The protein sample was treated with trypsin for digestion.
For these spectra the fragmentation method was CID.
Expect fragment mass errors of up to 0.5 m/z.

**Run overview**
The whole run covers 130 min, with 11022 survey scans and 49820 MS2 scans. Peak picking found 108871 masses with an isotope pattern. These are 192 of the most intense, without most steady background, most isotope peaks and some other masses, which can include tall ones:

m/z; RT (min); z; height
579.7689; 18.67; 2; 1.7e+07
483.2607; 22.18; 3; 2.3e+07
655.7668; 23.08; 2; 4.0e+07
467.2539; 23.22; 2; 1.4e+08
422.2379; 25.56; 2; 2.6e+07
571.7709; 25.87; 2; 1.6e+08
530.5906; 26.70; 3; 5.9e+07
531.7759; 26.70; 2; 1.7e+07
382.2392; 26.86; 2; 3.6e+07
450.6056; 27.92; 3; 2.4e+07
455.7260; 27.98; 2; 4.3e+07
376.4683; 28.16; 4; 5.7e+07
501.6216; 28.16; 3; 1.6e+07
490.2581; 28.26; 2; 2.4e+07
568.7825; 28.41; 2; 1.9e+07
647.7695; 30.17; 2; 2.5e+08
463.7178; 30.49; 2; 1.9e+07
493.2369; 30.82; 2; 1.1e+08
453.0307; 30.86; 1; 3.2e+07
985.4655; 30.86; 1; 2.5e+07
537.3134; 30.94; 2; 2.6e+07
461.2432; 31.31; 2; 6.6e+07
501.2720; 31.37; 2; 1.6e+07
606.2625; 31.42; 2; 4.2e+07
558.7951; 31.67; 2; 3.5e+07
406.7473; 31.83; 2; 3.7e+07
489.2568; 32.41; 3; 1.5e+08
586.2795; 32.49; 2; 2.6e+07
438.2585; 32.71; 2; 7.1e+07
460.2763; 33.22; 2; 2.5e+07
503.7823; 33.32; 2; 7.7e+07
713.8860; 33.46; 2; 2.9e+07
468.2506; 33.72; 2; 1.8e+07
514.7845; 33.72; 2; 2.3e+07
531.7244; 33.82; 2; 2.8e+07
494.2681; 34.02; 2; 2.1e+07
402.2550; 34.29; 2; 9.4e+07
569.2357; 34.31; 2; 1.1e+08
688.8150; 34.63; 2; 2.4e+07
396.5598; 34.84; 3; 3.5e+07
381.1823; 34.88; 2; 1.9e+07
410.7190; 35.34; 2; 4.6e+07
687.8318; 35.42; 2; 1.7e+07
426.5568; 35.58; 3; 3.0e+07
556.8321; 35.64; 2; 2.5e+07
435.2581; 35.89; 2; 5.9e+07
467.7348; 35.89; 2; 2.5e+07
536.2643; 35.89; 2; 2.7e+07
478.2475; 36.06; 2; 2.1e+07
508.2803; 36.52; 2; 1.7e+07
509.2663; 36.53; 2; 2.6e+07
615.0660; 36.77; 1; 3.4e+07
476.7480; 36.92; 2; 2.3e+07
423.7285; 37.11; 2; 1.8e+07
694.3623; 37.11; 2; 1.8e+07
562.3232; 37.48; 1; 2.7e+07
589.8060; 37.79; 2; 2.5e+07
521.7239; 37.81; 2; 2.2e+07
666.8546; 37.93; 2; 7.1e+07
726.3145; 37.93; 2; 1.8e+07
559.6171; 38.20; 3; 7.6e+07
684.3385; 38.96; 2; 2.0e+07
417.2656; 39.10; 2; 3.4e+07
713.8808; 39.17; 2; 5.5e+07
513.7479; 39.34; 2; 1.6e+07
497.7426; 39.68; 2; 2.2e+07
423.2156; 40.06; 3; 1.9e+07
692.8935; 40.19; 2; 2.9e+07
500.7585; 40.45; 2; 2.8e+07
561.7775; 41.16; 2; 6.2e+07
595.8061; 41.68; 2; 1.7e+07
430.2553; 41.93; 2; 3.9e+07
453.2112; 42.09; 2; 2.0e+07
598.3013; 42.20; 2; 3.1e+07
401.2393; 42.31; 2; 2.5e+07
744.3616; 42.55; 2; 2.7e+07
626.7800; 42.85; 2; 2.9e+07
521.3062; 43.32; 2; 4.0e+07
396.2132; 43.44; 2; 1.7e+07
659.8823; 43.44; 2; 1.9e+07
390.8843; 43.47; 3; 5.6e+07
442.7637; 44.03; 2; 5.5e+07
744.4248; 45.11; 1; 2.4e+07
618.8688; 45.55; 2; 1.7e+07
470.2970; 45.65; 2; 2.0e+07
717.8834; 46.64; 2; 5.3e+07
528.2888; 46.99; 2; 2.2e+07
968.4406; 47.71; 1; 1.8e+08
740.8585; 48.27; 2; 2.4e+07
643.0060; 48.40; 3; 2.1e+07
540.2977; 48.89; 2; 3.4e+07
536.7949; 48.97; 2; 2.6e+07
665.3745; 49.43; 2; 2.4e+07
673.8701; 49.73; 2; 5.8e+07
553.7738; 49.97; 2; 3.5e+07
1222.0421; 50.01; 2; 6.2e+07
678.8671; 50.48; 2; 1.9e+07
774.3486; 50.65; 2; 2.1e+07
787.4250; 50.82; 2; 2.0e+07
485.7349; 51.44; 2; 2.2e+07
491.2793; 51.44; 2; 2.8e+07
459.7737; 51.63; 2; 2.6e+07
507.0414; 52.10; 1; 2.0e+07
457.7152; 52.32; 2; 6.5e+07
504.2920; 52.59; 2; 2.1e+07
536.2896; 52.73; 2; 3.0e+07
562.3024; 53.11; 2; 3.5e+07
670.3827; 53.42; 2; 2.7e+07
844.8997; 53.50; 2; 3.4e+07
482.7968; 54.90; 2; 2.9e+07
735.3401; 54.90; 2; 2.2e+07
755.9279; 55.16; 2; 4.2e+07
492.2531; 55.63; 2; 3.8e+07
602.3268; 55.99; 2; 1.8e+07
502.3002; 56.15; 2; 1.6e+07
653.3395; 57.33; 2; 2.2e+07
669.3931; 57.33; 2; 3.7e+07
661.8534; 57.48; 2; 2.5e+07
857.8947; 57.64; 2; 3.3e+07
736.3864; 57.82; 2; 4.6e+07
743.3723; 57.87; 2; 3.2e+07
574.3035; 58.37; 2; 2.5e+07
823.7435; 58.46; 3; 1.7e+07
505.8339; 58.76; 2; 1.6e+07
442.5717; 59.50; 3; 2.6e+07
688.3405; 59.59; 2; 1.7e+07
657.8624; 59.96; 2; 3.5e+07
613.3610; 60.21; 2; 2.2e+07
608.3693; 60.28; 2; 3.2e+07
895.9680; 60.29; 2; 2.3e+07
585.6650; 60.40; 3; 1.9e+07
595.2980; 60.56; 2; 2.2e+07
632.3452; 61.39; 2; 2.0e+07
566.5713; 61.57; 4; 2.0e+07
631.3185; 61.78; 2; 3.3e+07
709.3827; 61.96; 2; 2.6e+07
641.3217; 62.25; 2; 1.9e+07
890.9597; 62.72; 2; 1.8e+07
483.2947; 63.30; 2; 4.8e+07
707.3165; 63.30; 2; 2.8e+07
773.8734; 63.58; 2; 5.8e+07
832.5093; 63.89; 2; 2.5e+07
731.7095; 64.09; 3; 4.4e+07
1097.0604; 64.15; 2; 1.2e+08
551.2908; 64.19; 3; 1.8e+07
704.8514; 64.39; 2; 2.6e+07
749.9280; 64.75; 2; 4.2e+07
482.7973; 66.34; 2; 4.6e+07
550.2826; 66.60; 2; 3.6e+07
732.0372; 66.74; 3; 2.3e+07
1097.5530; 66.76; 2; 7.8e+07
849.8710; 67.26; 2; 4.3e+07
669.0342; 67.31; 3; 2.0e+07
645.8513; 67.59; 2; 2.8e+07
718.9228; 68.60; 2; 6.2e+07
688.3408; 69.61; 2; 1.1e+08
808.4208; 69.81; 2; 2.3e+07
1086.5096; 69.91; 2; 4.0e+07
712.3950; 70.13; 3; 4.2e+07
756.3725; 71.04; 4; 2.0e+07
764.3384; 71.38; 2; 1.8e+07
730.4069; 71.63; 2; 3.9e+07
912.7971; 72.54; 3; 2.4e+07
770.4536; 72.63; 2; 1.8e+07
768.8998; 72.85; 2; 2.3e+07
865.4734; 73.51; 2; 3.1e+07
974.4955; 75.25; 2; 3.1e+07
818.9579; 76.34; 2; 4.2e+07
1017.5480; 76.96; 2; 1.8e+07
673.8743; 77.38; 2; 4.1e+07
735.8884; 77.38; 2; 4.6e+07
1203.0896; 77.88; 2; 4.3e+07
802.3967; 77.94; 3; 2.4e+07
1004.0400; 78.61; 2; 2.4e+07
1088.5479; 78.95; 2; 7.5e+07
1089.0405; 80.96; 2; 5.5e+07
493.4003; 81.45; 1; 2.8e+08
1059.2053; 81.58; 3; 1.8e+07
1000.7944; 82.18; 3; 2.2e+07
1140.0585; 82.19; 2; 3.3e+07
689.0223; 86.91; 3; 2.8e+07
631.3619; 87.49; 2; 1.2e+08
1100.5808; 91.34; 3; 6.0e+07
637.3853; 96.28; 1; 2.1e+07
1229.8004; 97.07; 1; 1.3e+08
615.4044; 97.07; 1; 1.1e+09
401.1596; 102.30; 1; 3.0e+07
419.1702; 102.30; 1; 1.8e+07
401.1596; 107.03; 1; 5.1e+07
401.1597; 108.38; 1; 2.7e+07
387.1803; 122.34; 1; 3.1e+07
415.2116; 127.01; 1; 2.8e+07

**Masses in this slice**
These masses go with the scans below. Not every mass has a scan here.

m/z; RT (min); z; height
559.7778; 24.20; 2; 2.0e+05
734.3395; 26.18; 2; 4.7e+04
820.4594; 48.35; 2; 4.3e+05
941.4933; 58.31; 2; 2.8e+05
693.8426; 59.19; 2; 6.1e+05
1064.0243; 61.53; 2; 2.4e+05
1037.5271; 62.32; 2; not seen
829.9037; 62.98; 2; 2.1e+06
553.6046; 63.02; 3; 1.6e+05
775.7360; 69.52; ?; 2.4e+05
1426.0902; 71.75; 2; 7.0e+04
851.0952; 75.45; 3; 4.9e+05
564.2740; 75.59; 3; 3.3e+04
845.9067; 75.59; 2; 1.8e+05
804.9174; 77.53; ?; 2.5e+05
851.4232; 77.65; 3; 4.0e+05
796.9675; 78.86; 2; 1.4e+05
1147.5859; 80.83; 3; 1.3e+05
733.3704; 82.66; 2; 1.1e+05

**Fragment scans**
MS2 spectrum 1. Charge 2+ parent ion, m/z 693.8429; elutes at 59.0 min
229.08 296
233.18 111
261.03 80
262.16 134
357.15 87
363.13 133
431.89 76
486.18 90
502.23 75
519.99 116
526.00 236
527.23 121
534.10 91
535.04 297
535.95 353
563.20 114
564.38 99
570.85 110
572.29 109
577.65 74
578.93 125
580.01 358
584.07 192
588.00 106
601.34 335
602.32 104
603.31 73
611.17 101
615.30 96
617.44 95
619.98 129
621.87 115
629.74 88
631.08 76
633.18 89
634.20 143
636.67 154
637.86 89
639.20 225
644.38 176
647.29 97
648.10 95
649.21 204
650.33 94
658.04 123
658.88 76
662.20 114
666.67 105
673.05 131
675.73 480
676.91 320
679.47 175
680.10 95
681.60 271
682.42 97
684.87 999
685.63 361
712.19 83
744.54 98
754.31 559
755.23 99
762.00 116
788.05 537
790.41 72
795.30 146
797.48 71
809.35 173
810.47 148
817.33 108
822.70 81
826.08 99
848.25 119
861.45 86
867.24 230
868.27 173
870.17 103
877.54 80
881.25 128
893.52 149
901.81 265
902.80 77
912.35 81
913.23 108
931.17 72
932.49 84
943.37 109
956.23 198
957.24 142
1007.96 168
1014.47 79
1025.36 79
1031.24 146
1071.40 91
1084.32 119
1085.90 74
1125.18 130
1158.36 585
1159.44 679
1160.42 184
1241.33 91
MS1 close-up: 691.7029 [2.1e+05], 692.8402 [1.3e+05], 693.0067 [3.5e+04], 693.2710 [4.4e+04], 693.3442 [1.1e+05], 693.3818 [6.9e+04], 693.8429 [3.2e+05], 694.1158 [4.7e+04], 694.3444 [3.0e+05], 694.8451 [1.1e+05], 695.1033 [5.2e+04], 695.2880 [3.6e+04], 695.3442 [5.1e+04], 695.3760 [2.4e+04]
Candidates:
1. VESGFLDLYTDK - confident
Peaks accounted for: 262.16 y2, 363.13 y3, 526.00 y4, 639.20 y5, 754.31 y6, 867.24 y7, 1014.47 y8, 1071.40 y9, 535.95 y9 2+, 1158.36 y10, 580.01 y10 2+, 644.38 y11 2+, 229.08 b2, 519.99 b5, 633.18 b6, 861.45 b8, 502.23 b5-H2O, 684.87 p-H2O 2+, 755.23 y6 isotope

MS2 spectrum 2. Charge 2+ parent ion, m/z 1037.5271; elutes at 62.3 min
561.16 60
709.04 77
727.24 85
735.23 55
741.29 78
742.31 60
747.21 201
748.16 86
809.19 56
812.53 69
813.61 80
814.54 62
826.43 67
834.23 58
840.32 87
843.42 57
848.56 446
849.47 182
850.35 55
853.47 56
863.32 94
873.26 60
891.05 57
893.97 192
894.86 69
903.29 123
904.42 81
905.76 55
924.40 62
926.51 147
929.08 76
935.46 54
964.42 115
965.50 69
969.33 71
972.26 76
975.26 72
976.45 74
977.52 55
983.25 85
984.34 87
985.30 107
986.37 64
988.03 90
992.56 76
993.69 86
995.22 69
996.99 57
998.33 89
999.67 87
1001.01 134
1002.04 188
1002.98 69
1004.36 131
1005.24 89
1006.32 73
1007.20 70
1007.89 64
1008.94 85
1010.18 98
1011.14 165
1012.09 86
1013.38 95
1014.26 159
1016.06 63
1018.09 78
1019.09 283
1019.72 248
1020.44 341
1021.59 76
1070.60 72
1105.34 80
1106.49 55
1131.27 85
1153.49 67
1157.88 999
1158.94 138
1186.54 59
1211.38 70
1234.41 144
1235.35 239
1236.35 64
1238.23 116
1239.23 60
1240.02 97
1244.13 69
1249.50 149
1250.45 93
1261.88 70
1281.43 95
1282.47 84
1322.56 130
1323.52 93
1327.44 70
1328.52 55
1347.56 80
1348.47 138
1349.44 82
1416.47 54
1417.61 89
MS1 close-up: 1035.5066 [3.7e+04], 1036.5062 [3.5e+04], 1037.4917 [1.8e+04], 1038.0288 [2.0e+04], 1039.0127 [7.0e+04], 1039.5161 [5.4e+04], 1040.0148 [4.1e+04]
Candidates:
1. ILAEDGGAIETTGVGELC(cam)IR - probable
Peaks accounted for: 561.16 y4, 747.21 y6, 903.29 y8, 1004.36 y9, 1105.34 y10, 1234.41 y11, 1347.56 y12, 727.24 b8, 840.32 b9, 969.33 b10, 1327.44 b14, 1153.49 b12-H2O, 748.16 y6 isotope, 904.42 y8 isotope, 1005.24 y9 isotope, 1106.49 y10 isotope, 1328.52 b14 isotope

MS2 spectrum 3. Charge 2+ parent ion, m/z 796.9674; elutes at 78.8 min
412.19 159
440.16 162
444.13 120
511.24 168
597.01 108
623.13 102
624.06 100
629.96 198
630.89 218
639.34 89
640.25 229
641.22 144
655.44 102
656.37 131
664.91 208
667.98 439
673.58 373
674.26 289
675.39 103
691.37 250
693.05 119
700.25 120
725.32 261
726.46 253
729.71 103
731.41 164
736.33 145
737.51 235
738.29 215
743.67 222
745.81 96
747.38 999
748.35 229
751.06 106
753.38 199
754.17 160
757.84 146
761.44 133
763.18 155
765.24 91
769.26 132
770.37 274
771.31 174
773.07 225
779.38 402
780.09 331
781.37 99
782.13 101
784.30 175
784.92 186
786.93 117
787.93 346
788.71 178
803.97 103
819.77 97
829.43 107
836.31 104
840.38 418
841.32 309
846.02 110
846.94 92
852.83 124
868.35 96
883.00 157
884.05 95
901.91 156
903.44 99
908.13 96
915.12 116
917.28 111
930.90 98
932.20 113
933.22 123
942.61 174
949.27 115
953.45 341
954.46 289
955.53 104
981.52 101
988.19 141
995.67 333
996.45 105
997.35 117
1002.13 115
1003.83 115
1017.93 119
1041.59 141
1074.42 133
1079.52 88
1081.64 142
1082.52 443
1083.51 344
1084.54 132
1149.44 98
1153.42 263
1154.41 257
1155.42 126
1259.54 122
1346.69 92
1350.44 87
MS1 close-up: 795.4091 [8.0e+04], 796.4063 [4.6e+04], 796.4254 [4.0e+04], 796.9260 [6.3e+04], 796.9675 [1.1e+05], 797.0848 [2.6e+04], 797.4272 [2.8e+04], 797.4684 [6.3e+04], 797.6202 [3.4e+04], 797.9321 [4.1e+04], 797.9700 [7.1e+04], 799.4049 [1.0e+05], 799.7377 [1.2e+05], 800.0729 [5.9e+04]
Candidates:
1. LVNLAEIDPLASLPK - confident
Peaks accounted for: 444.13 y4, 725.32 y7, 840.38 y8, 953.45 y9, 1082.52 y10, 440.16 b4, 511.24 b5, 640.25 b6, 753.38 b7, 868.35 b8, 736.33 b7-NH3, 412.19 a4, 787.93 p-H2O 2+, 1083.51 y10 isotope

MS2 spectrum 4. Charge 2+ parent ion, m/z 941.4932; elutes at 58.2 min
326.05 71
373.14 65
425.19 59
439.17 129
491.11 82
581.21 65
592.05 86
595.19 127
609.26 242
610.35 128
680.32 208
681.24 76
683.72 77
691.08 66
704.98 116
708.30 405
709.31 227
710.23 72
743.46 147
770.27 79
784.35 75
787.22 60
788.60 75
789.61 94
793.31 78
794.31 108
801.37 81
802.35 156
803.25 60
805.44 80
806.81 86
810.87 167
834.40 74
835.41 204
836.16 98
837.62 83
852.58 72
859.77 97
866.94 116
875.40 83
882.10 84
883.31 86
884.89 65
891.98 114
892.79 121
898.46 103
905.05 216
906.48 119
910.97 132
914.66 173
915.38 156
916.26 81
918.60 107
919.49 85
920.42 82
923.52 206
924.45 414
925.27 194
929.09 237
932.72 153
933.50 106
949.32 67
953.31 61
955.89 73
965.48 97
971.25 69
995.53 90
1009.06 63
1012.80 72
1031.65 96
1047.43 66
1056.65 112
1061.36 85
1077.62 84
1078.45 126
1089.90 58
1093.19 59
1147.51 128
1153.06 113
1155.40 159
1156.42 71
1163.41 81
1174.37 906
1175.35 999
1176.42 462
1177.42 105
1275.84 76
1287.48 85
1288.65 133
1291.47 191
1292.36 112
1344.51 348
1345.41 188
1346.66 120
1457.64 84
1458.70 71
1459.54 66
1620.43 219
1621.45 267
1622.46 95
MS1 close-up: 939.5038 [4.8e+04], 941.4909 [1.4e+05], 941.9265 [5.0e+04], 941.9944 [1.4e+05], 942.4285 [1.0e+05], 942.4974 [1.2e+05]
Candidates:
1. VPVELGLPLESEQSQEK - confident
Peaks accounted for: 491.11 y4, 835.41 y7, 1077.62 y9, 1174.37 y10, 1287.48 y11, 1344.51 y12, 1457.64 y13, 891.98 y16 2+, 425.19 b4, 595.19 b6, 708.30 b7, 805.44 b8, 918.60 b9, 1047.43 b10, 834.40 y15-H2O 2+, 787.22 b8-H2O, 680.32 a7, 709.31 b7 isotope, 1345.41 y12 isotope, 1458.70 y13 isotope

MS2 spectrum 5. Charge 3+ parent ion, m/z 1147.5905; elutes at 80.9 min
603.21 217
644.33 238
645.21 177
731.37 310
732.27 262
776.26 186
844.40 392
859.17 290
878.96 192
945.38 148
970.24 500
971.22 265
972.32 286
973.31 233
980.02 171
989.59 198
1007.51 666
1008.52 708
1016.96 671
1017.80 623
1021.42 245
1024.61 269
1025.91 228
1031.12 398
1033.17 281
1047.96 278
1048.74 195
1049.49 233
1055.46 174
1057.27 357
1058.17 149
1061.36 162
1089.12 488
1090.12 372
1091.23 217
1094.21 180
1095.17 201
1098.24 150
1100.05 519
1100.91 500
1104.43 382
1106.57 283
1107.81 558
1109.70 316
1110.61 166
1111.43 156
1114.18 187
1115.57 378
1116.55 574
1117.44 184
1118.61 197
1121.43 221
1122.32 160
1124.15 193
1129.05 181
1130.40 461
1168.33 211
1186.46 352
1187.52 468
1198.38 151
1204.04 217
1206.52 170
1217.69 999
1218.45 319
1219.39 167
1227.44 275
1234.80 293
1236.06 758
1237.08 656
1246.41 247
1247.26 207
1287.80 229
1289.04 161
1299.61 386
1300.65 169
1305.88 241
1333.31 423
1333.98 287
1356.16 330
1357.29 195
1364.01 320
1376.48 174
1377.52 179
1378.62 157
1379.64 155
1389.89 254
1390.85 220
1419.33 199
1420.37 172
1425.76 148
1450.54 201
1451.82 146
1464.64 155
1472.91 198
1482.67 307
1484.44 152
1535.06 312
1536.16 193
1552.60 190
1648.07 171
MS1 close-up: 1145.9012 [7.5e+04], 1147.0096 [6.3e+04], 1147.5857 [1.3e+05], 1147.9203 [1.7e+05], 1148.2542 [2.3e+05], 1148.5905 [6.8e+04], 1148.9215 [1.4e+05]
Candidates:
1. MFAGAGGALGHPPPDSPTLDTSEQVYISSLALLK - confident
Peaks accounted for: 644.33 y6, 731.37 y7, 844.40 y8, 1007.51 y9, 1106.57 y10, 1234.80 y11, 1450.54 y13, 989.59 y18 2+, 1033.17 y19 2+, 1187.52 y22 2+, 1236.06 y23 2+, 1333.31 y25 2+, 1482.67 y29 2+, 776.26 b9, 970.24 b11, 1376.48 b15, 945.38 b20 2+, 1104.43 b23 2+, 1217.69 b25 2+, 1535.06 b31 2+, 1648.07 b33 2+, 971.22 b11 isotope, 1377.52 b15 isotope

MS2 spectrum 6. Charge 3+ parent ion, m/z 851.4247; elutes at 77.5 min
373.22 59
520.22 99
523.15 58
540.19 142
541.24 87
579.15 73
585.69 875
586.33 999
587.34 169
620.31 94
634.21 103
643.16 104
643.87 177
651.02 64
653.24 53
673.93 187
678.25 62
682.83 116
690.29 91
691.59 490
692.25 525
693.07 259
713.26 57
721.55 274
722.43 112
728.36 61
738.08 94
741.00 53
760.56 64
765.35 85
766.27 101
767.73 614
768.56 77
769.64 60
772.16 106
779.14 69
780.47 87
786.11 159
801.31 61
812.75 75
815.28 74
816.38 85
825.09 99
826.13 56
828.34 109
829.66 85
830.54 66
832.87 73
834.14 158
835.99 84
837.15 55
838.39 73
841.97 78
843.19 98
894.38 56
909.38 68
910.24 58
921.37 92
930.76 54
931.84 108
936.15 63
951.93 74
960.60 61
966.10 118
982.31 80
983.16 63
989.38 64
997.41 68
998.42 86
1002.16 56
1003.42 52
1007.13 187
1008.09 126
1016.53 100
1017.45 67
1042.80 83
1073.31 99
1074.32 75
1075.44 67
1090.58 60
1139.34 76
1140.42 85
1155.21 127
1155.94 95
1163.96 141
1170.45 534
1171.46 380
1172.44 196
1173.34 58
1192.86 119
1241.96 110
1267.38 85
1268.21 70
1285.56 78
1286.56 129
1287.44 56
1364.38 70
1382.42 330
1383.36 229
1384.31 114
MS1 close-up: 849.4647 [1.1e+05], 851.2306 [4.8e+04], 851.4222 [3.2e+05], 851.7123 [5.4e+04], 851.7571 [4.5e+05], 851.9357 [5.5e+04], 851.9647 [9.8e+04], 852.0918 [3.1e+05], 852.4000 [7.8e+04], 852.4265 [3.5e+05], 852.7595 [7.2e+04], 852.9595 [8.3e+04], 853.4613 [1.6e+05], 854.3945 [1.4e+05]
Candidates:
1. DKPAGAPETDN(deam)GLDPGYYAVFILK - probable
Peaks accounted for: 373.22 y3, 520.22 y4, 690.29 y6, 1016.53 y8, 1073.31 y9, 1170.45 y10, 586.33 y10 2+, 1285.56 y11, 643.16 y11 2+, 728.36 y13 2+, 786.11 y14 2+, 843.19 y15 2+, 1007.13 y18 2+, 1042.80 y19 2+, 1155.21 y22 2+, 540.19 b6, 766.27 b8, 982.31 b10, 1267.38 b13, 634.21 b13 2+, 1382.42 b14, 692.25 b14 2+, 931.84 b18 2+, 1090.58 b21 2+, 523.15 b6-NH3, 682.83 b14-H2O 2+, 983.16 b10 isotope, 1017.45 y8 isotope, 1074.32 y9 isotope, 1171.46 y10 isotope, 1268.21 b13 isotope, 1383.36 b14 isotope

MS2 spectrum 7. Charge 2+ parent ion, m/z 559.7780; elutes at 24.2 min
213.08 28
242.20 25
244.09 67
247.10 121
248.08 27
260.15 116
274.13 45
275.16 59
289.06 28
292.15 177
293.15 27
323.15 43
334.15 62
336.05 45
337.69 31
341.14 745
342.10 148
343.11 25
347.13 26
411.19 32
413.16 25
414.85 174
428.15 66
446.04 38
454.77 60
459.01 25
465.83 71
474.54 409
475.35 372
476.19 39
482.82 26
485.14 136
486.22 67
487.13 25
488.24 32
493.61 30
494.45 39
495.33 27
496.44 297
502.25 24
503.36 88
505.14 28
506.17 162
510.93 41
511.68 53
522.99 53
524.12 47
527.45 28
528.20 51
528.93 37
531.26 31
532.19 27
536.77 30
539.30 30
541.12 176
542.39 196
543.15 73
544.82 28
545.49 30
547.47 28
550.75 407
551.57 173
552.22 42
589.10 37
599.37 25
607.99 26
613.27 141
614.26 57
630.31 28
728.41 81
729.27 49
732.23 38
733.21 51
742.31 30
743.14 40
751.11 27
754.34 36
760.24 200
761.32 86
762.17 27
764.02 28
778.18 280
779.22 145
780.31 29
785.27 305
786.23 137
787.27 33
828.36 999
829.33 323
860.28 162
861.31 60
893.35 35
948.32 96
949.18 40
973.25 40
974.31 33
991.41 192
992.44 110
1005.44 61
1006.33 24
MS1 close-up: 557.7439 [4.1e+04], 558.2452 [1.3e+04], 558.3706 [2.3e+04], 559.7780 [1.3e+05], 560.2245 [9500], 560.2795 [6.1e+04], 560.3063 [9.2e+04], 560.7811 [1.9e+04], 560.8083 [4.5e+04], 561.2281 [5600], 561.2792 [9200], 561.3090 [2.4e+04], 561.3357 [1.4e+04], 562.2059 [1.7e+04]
Candidates:
1. LGYGDQGSPPK - confident
Peaks accounted for: 244.09 y2, 341.14 y3, 428.15 y4, 485.14 y5, 613.27 y6, 728.41 y7, 785.27 y8, 948.32 y9, 474.54 y9 2+, 1005.44 y10, 503.36 y10 2+, 334.15 b3, 506.17 b5, 778.18 b8, 323.15 y3-H2O, 411.19 y4-NH3, 760.24 b8-H2O, 550.75 p-H2O 2+, 614.26 y6 isotope, 729.27 y7 isotope, 761.32 b8-H2O isotope, 779.22 b8 isotope, 786.23 y8 isotope, 949.18 y9 isotope, 1006.33 y10 isotope

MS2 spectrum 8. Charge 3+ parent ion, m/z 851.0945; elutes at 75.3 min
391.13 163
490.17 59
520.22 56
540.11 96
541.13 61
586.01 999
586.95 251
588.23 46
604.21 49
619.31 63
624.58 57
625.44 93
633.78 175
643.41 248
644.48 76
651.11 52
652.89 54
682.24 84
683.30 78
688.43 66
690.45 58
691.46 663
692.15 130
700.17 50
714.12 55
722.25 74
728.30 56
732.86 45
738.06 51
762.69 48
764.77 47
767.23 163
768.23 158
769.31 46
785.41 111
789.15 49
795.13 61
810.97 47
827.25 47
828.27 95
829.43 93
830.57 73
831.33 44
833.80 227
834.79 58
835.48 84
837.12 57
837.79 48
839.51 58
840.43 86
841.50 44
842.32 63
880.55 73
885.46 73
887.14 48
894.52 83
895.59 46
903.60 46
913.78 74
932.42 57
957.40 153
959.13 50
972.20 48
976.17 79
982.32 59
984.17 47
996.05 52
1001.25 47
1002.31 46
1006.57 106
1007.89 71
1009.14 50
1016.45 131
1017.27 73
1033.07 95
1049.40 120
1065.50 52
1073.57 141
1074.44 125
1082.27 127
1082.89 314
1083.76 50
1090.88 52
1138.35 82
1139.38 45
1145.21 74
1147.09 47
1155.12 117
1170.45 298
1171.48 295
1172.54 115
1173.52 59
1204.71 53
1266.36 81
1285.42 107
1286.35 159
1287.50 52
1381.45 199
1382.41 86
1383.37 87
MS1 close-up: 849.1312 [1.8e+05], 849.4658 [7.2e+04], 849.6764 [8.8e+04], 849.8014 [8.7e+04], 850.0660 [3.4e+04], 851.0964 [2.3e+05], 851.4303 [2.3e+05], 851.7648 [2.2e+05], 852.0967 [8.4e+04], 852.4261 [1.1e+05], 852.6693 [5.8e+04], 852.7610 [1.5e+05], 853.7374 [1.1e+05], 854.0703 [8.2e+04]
Compared with scan 6, this peptide measures about 0.99 Da lighter. Recurring here: scan 6's y4, y6, y9, y10, y10 2+, y11, y11 2+ and y13 2+.
Candidates:
1. DKPAGAPETDNGLDPGYYAVFILK - probable
Peaks accounted for: 520.22 y4, 619.31 y5, 690.45 y6, 1073.57 y9, 1170.45 y10, 586.01 y10 2+, 1285.42 y11, 643.41 y11 2+, 728.30 y13 2+, 785.41 y14 2+, 1006.57 y18 2+, 540.11 b6, 982.32 b10, 1266.36 b13, 633.78 b13 2+, 1381.45 b14, 691.46 b14 2+, 833.80 y15-H2O 2+, 1033.07 y19-H2O 2+, 682.24 b14-H2O 2+, 1016.45 y8 or b20 2+, 1382.41 b14 isotope

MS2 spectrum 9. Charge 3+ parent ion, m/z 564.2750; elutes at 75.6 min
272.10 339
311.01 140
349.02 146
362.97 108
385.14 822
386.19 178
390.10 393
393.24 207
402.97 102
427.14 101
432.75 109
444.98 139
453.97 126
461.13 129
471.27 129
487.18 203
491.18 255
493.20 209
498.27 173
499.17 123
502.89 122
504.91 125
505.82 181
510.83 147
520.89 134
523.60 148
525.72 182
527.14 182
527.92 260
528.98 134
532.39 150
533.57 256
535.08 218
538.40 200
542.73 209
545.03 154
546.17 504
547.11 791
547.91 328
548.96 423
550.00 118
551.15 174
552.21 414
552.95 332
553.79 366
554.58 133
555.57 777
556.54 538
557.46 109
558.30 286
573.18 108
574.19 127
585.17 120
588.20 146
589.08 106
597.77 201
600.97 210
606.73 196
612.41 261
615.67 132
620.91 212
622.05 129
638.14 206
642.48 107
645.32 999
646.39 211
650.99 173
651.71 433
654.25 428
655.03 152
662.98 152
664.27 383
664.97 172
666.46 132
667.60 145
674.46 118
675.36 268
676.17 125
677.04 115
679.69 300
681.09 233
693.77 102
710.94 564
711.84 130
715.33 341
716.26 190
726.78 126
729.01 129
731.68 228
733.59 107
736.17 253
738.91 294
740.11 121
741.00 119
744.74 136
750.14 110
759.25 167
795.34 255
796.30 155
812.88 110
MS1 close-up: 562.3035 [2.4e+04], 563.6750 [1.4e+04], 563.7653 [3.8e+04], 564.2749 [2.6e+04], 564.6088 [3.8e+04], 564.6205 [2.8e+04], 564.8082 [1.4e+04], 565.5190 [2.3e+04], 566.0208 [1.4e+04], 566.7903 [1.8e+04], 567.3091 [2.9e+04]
Candidates:
1. SDFTGLEGVFFTGASR - probable
Peaks accounted for: 390.10 y4, 491.18 y5, 471.27 y9 2+, 620.91 y12 2+, 600.97 b11 2+, 651.71 b12 2+, 679.69 b13 2+, 715.33 b14 2+

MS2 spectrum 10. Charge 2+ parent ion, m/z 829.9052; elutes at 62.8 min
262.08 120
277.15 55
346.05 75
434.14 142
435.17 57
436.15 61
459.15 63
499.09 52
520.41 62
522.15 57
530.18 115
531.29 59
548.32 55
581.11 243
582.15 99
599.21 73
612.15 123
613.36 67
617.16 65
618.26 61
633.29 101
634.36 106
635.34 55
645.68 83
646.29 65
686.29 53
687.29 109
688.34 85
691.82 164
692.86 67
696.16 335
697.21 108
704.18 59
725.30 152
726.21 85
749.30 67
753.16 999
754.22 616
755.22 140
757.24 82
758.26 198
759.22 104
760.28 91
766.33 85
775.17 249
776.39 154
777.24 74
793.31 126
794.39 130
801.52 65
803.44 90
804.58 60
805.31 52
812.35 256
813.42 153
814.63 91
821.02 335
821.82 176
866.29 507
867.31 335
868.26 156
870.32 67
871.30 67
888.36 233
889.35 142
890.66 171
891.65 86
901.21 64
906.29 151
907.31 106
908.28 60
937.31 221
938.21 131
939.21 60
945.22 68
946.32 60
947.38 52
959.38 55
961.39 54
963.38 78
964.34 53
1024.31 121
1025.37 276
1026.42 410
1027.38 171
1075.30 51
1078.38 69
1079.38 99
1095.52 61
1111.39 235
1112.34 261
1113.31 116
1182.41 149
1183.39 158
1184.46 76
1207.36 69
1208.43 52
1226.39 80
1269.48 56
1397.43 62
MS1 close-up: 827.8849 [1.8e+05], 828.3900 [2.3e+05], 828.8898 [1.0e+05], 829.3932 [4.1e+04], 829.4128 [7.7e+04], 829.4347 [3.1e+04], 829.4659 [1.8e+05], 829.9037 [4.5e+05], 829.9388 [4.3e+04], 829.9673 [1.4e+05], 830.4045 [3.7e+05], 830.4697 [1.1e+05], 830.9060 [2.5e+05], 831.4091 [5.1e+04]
Candidates:
1. LYSIASSALGDFGDSR - confident
Peaks accounted for: 262.08 y2, 434.14 y4, 581.11 y5, 696.16 y6, 753.16 y7, 866.29 y8, 937.31 y9, 1024.31 y10, 1111.39 y11, 1182.41 y12, 691.82 y14 2+, 277.15 b2, 548.32 b5, 793.31 b8, 906.29 b9, 963.38 b10, 1078.38 b11, 1397.43 b14, 346.05 b3-H2O, 459.15 b4-H2O, 530.18 b5-H2O, 617.16 b6-H2O, 704.18 b7-H2O, 888.36 b9-H2O, 821.02 p-H2O 2+, 435.17 y4 isotope, 582.15 y5 isotope, 697.21 y6 isotope, 754.22 y7 isotope, 867.31 y8 isotope, 889.35 b9-H2O isotope, 907.31 b9 isotope, 938.21 y9 isotope, 964.34 b10 isotope

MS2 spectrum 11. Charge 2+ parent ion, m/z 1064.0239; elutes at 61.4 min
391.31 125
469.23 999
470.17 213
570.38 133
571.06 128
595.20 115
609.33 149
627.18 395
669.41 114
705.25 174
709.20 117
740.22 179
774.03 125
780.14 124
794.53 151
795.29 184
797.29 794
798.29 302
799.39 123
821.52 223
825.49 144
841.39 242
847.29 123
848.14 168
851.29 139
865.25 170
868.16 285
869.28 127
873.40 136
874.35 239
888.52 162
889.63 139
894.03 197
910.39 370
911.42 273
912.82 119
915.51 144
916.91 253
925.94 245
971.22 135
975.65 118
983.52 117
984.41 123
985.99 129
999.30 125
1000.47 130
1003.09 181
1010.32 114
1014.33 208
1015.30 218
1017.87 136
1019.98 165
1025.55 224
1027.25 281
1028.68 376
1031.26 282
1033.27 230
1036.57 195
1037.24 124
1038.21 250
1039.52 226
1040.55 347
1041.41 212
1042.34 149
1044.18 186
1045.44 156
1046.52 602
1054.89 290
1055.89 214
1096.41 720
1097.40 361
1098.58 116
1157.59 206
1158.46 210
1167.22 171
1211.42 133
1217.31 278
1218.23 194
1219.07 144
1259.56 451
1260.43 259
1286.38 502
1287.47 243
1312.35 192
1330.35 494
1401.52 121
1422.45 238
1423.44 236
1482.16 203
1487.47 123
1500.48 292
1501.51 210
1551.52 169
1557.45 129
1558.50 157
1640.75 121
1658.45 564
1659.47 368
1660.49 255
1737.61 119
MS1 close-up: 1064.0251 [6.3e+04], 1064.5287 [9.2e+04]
Candidates:
1. NYLDAQYYGEIGIGTPPQK - confident
Peaks accounted for: 469.23 y4, 627.18 y6, 740.22 y7, 797.29 y8, 910.39 y9, 1039.52 y10, 1096.41 y11, 1259.56 y12, 1422.45 y13, 705.25 b6, 868.16 b7, 1031.26 b8, 1217.31 b10, 1330.35 b11, 1500.48 b13, 1658.45 b15, 1014.33 b8-NH3, 1312.35 b11-H2O, 1737.61 b16-H2O, 1054.89 p-H2O 2+, 470.17 y4 isotope, 798.29 y8 isotope, 869.28 b7 isotope, 911.42 y9 isotope, 1097.40 y11 isotope, 1218.23 b10 isotope, 1260.43 y12 isotope, 1423.44 y13 isotope, 1501.51 b13 isotope, 1659.47 b15 isotope

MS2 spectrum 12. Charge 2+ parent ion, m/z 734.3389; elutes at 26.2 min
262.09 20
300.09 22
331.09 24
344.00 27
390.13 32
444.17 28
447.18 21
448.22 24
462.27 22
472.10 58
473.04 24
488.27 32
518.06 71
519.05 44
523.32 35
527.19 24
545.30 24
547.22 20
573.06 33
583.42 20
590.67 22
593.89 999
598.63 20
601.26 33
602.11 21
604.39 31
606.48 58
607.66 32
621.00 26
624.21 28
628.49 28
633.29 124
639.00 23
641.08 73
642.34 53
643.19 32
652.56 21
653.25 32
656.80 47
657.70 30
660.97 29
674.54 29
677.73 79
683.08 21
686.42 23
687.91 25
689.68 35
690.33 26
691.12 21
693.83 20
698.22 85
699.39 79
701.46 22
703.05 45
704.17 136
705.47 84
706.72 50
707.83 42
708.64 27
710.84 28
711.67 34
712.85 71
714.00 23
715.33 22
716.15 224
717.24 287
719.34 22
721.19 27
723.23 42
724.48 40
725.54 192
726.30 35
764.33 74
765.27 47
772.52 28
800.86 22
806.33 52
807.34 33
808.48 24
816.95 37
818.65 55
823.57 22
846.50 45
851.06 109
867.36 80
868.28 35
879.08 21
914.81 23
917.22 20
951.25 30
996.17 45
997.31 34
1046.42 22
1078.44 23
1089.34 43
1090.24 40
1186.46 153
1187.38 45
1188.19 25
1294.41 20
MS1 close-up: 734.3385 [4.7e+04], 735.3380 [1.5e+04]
Candidates:
1. ALASEEYADQQSR - confident
Peaks accounted for: 262.09 y2, 390.13 y3, 518.06 y4, 633.29 y5, 704.17 y6, 867.36 y7, 472.10 b5, 601.26 b6, 764.33 b7, 1078.44 b10, 444.17 a5, 725.54 p-H2O 2+, 473.04 b5 isotope, 765.27 b7 isotope, 868.28 y7 isotope

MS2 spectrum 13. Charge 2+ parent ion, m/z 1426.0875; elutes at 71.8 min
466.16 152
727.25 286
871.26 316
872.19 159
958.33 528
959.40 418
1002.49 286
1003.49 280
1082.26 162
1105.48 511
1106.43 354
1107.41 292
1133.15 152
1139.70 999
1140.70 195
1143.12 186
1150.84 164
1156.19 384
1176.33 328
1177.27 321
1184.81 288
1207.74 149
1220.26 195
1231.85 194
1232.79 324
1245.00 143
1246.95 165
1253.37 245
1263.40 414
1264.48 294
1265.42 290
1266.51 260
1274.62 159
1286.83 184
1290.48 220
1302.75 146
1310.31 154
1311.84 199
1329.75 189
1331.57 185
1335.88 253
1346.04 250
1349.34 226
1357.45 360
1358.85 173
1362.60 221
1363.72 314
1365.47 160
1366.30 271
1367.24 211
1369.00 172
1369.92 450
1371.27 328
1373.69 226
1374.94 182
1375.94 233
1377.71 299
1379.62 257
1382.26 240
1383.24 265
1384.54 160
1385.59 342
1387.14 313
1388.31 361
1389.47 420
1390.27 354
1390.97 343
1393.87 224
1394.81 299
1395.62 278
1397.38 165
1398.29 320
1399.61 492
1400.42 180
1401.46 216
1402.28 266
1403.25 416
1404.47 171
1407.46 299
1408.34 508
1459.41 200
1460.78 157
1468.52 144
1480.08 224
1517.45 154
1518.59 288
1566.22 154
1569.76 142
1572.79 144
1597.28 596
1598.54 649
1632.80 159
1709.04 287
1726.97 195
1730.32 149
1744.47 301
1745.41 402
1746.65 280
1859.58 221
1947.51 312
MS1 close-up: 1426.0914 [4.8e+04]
Candidates:
1. FGDYGGYGSSDFGGGYSAFSGSGGFAGYR as its M+1 isotope - confident
Peaks accounted for: 466.16 y4, 727.25 y7, 871.26 y9, 958.33 y10, 1105.48 y11, 1176.33 y12, 1263.40 y13, 1597.28 y17, 1744.47 y18, 1859.58 y19, 1156.19 y24 2+, 1253.37 b12, 1310.31 b13, 1745.41 b18, 1349.34 b14-H2O, 872.19 y9 isotope, 1106.43 y11 isotope, 1264.48 y13 isotope

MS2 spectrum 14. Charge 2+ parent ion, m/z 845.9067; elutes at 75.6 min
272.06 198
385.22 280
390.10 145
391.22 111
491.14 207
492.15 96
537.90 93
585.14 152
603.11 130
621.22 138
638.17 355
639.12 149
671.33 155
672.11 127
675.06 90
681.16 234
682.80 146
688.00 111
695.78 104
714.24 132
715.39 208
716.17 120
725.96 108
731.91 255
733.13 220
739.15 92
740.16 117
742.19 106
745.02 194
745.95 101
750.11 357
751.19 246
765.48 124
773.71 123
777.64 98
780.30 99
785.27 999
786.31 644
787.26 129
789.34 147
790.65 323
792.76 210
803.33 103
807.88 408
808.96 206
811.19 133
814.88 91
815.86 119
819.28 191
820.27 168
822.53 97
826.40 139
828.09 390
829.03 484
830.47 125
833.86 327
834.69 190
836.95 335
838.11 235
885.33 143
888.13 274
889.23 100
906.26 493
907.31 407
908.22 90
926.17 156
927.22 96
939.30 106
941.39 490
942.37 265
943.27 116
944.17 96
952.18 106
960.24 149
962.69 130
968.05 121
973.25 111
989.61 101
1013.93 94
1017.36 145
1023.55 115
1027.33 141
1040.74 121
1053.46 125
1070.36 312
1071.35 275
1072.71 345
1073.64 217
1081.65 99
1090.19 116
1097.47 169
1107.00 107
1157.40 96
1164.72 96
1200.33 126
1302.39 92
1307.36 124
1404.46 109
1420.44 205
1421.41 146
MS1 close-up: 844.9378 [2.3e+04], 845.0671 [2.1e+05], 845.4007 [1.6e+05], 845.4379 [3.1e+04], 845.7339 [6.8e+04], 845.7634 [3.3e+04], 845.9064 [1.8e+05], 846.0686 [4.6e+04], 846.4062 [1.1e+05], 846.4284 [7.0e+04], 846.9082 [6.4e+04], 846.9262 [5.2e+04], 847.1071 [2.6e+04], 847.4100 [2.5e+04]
Candidates:
1. SDFTGLEGVFFTGASR - confident
Peaks accounted for: 390.10 y4, 491.14 y5, 638.17 y6, 785.27 y7, 941.39 y9, 1070.36 y10, 671.33 y13 2+, 750.11 b7, 906.26 b9, 1200.33 b11, 603.11 b6-H2O, 836.95 p-H2O 2+, 639.12 y6 isotope, 786.31 y7 isotope, 942.37 y9 isotope

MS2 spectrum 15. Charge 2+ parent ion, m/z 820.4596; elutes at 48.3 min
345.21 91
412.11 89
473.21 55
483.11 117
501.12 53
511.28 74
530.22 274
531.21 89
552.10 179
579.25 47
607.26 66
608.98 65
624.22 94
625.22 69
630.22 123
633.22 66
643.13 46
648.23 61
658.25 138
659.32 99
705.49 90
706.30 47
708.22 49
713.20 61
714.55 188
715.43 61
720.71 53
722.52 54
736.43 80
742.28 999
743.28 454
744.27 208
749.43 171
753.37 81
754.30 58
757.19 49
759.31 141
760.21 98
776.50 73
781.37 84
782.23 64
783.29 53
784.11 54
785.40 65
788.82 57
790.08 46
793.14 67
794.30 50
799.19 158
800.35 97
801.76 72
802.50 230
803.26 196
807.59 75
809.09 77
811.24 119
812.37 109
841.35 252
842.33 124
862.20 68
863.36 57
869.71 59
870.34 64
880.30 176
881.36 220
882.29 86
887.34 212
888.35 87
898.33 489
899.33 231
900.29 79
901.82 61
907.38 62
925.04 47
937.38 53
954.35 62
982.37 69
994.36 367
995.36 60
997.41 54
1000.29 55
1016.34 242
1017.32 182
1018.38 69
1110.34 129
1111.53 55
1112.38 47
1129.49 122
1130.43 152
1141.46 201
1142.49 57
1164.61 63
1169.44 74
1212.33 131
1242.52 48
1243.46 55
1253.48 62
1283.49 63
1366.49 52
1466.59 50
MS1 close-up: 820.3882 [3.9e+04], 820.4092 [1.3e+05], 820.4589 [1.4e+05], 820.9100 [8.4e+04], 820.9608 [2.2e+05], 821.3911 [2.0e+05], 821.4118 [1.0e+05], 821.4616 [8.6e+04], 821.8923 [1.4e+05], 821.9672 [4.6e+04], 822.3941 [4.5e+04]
Candidates:
1. LVGQLLEQTQGQVAR - confident
Peaks accounted for: 345.21 y3, 473.21 y4, 530.22 y5, 658.25 y6, 759.31 y7, 887.34 y8, 1016.34 y9, 1129.49 y10, 1242.52 y11, 714.55 y13 2+, 511.28 b5, 624.22 b6, 753.37 b7, 881.36 b8, 982.37 b9, 742.28 y7-NH3, 870.34 y8-NH3, 607.26 b6-NH3, 811.24 p-H2O 2+, 531.21 y5 isotope, 743.28 y7-NH3 isotope, 882.29 b8 isotope, 888.35 y8 isotope, 1017.32 y9 isotope

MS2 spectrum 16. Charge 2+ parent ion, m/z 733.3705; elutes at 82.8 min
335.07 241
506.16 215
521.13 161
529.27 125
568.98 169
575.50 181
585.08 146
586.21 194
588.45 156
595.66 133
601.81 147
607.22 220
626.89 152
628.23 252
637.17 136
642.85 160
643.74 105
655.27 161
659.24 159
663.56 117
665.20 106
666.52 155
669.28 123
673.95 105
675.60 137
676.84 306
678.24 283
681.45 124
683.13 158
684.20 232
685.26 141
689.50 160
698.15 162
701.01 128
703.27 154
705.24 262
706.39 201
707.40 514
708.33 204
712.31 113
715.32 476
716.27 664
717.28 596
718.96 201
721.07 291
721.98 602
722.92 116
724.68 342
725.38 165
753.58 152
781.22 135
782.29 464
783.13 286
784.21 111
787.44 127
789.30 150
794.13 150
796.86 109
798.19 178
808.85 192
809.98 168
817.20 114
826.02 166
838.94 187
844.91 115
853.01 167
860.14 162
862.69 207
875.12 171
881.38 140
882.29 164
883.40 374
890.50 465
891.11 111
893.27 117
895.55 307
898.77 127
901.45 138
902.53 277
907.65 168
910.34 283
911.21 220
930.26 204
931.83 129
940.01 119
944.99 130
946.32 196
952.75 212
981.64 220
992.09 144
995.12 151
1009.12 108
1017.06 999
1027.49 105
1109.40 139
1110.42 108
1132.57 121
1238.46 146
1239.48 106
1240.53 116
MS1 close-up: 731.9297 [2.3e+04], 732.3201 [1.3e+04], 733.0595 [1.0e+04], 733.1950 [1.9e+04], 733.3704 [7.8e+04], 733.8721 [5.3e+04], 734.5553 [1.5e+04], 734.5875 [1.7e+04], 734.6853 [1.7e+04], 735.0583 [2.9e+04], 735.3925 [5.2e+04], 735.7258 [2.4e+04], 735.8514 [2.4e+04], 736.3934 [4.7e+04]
Candidates:
1. NLEDLVNFWSTK - probable
Peaks accounted for: 335.07 y3, 521.13 y4, 782.29 y6, 881.38 y7, 1109.40 y9, 1238.46 y10, 676.84 y11 2+, 585.08 b5, 684.20 b6, 798.19 b7, 724.68 p-H2O 2+, 783.13 y6 isotope, 1110.42 y9 isotope, 1239.48 y10 isotope

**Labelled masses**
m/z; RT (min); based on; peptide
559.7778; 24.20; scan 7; LGYGDQGSPPK
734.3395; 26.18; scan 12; ALASEEYADQQSR
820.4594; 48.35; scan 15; LVGQLLEQTQGQVAR
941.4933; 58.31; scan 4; VPVELGLPLESEQSQEK
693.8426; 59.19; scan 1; VESGFLDLYTDK
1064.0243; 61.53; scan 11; NYLDAQYYGEIGIGTPPQK
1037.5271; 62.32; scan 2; ILAEDGGAIETTGVGELC(cam)IR
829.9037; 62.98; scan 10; LYSIASSALGDFGDSR
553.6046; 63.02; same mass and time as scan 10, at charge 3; LYSIASSALGDFGDSR
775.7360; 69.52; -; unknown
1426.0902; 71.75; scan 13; FGDYGGYGSSDFGGGYSAFSGSGGFAGYR as its M+1 isotope
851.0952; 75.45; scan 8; DKPAGAPETDNGLDPGYYAVFILK
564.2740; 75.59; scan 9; SDFTGLEGVFFTGASR
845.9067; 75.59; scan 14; SDFTGLEGVFFTGASR
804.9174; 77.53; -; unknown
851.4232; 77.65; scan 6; DKPAGAPETDN(deam)GLDPGYYAVFILK
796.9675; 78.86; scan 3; LVNLAEIDPLASLPK
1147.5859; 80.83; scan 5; MFAGAGGALGHPPPDSPTLDTSEQVYISSLALLK
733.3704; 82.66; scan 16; NLEDLVNFWSTK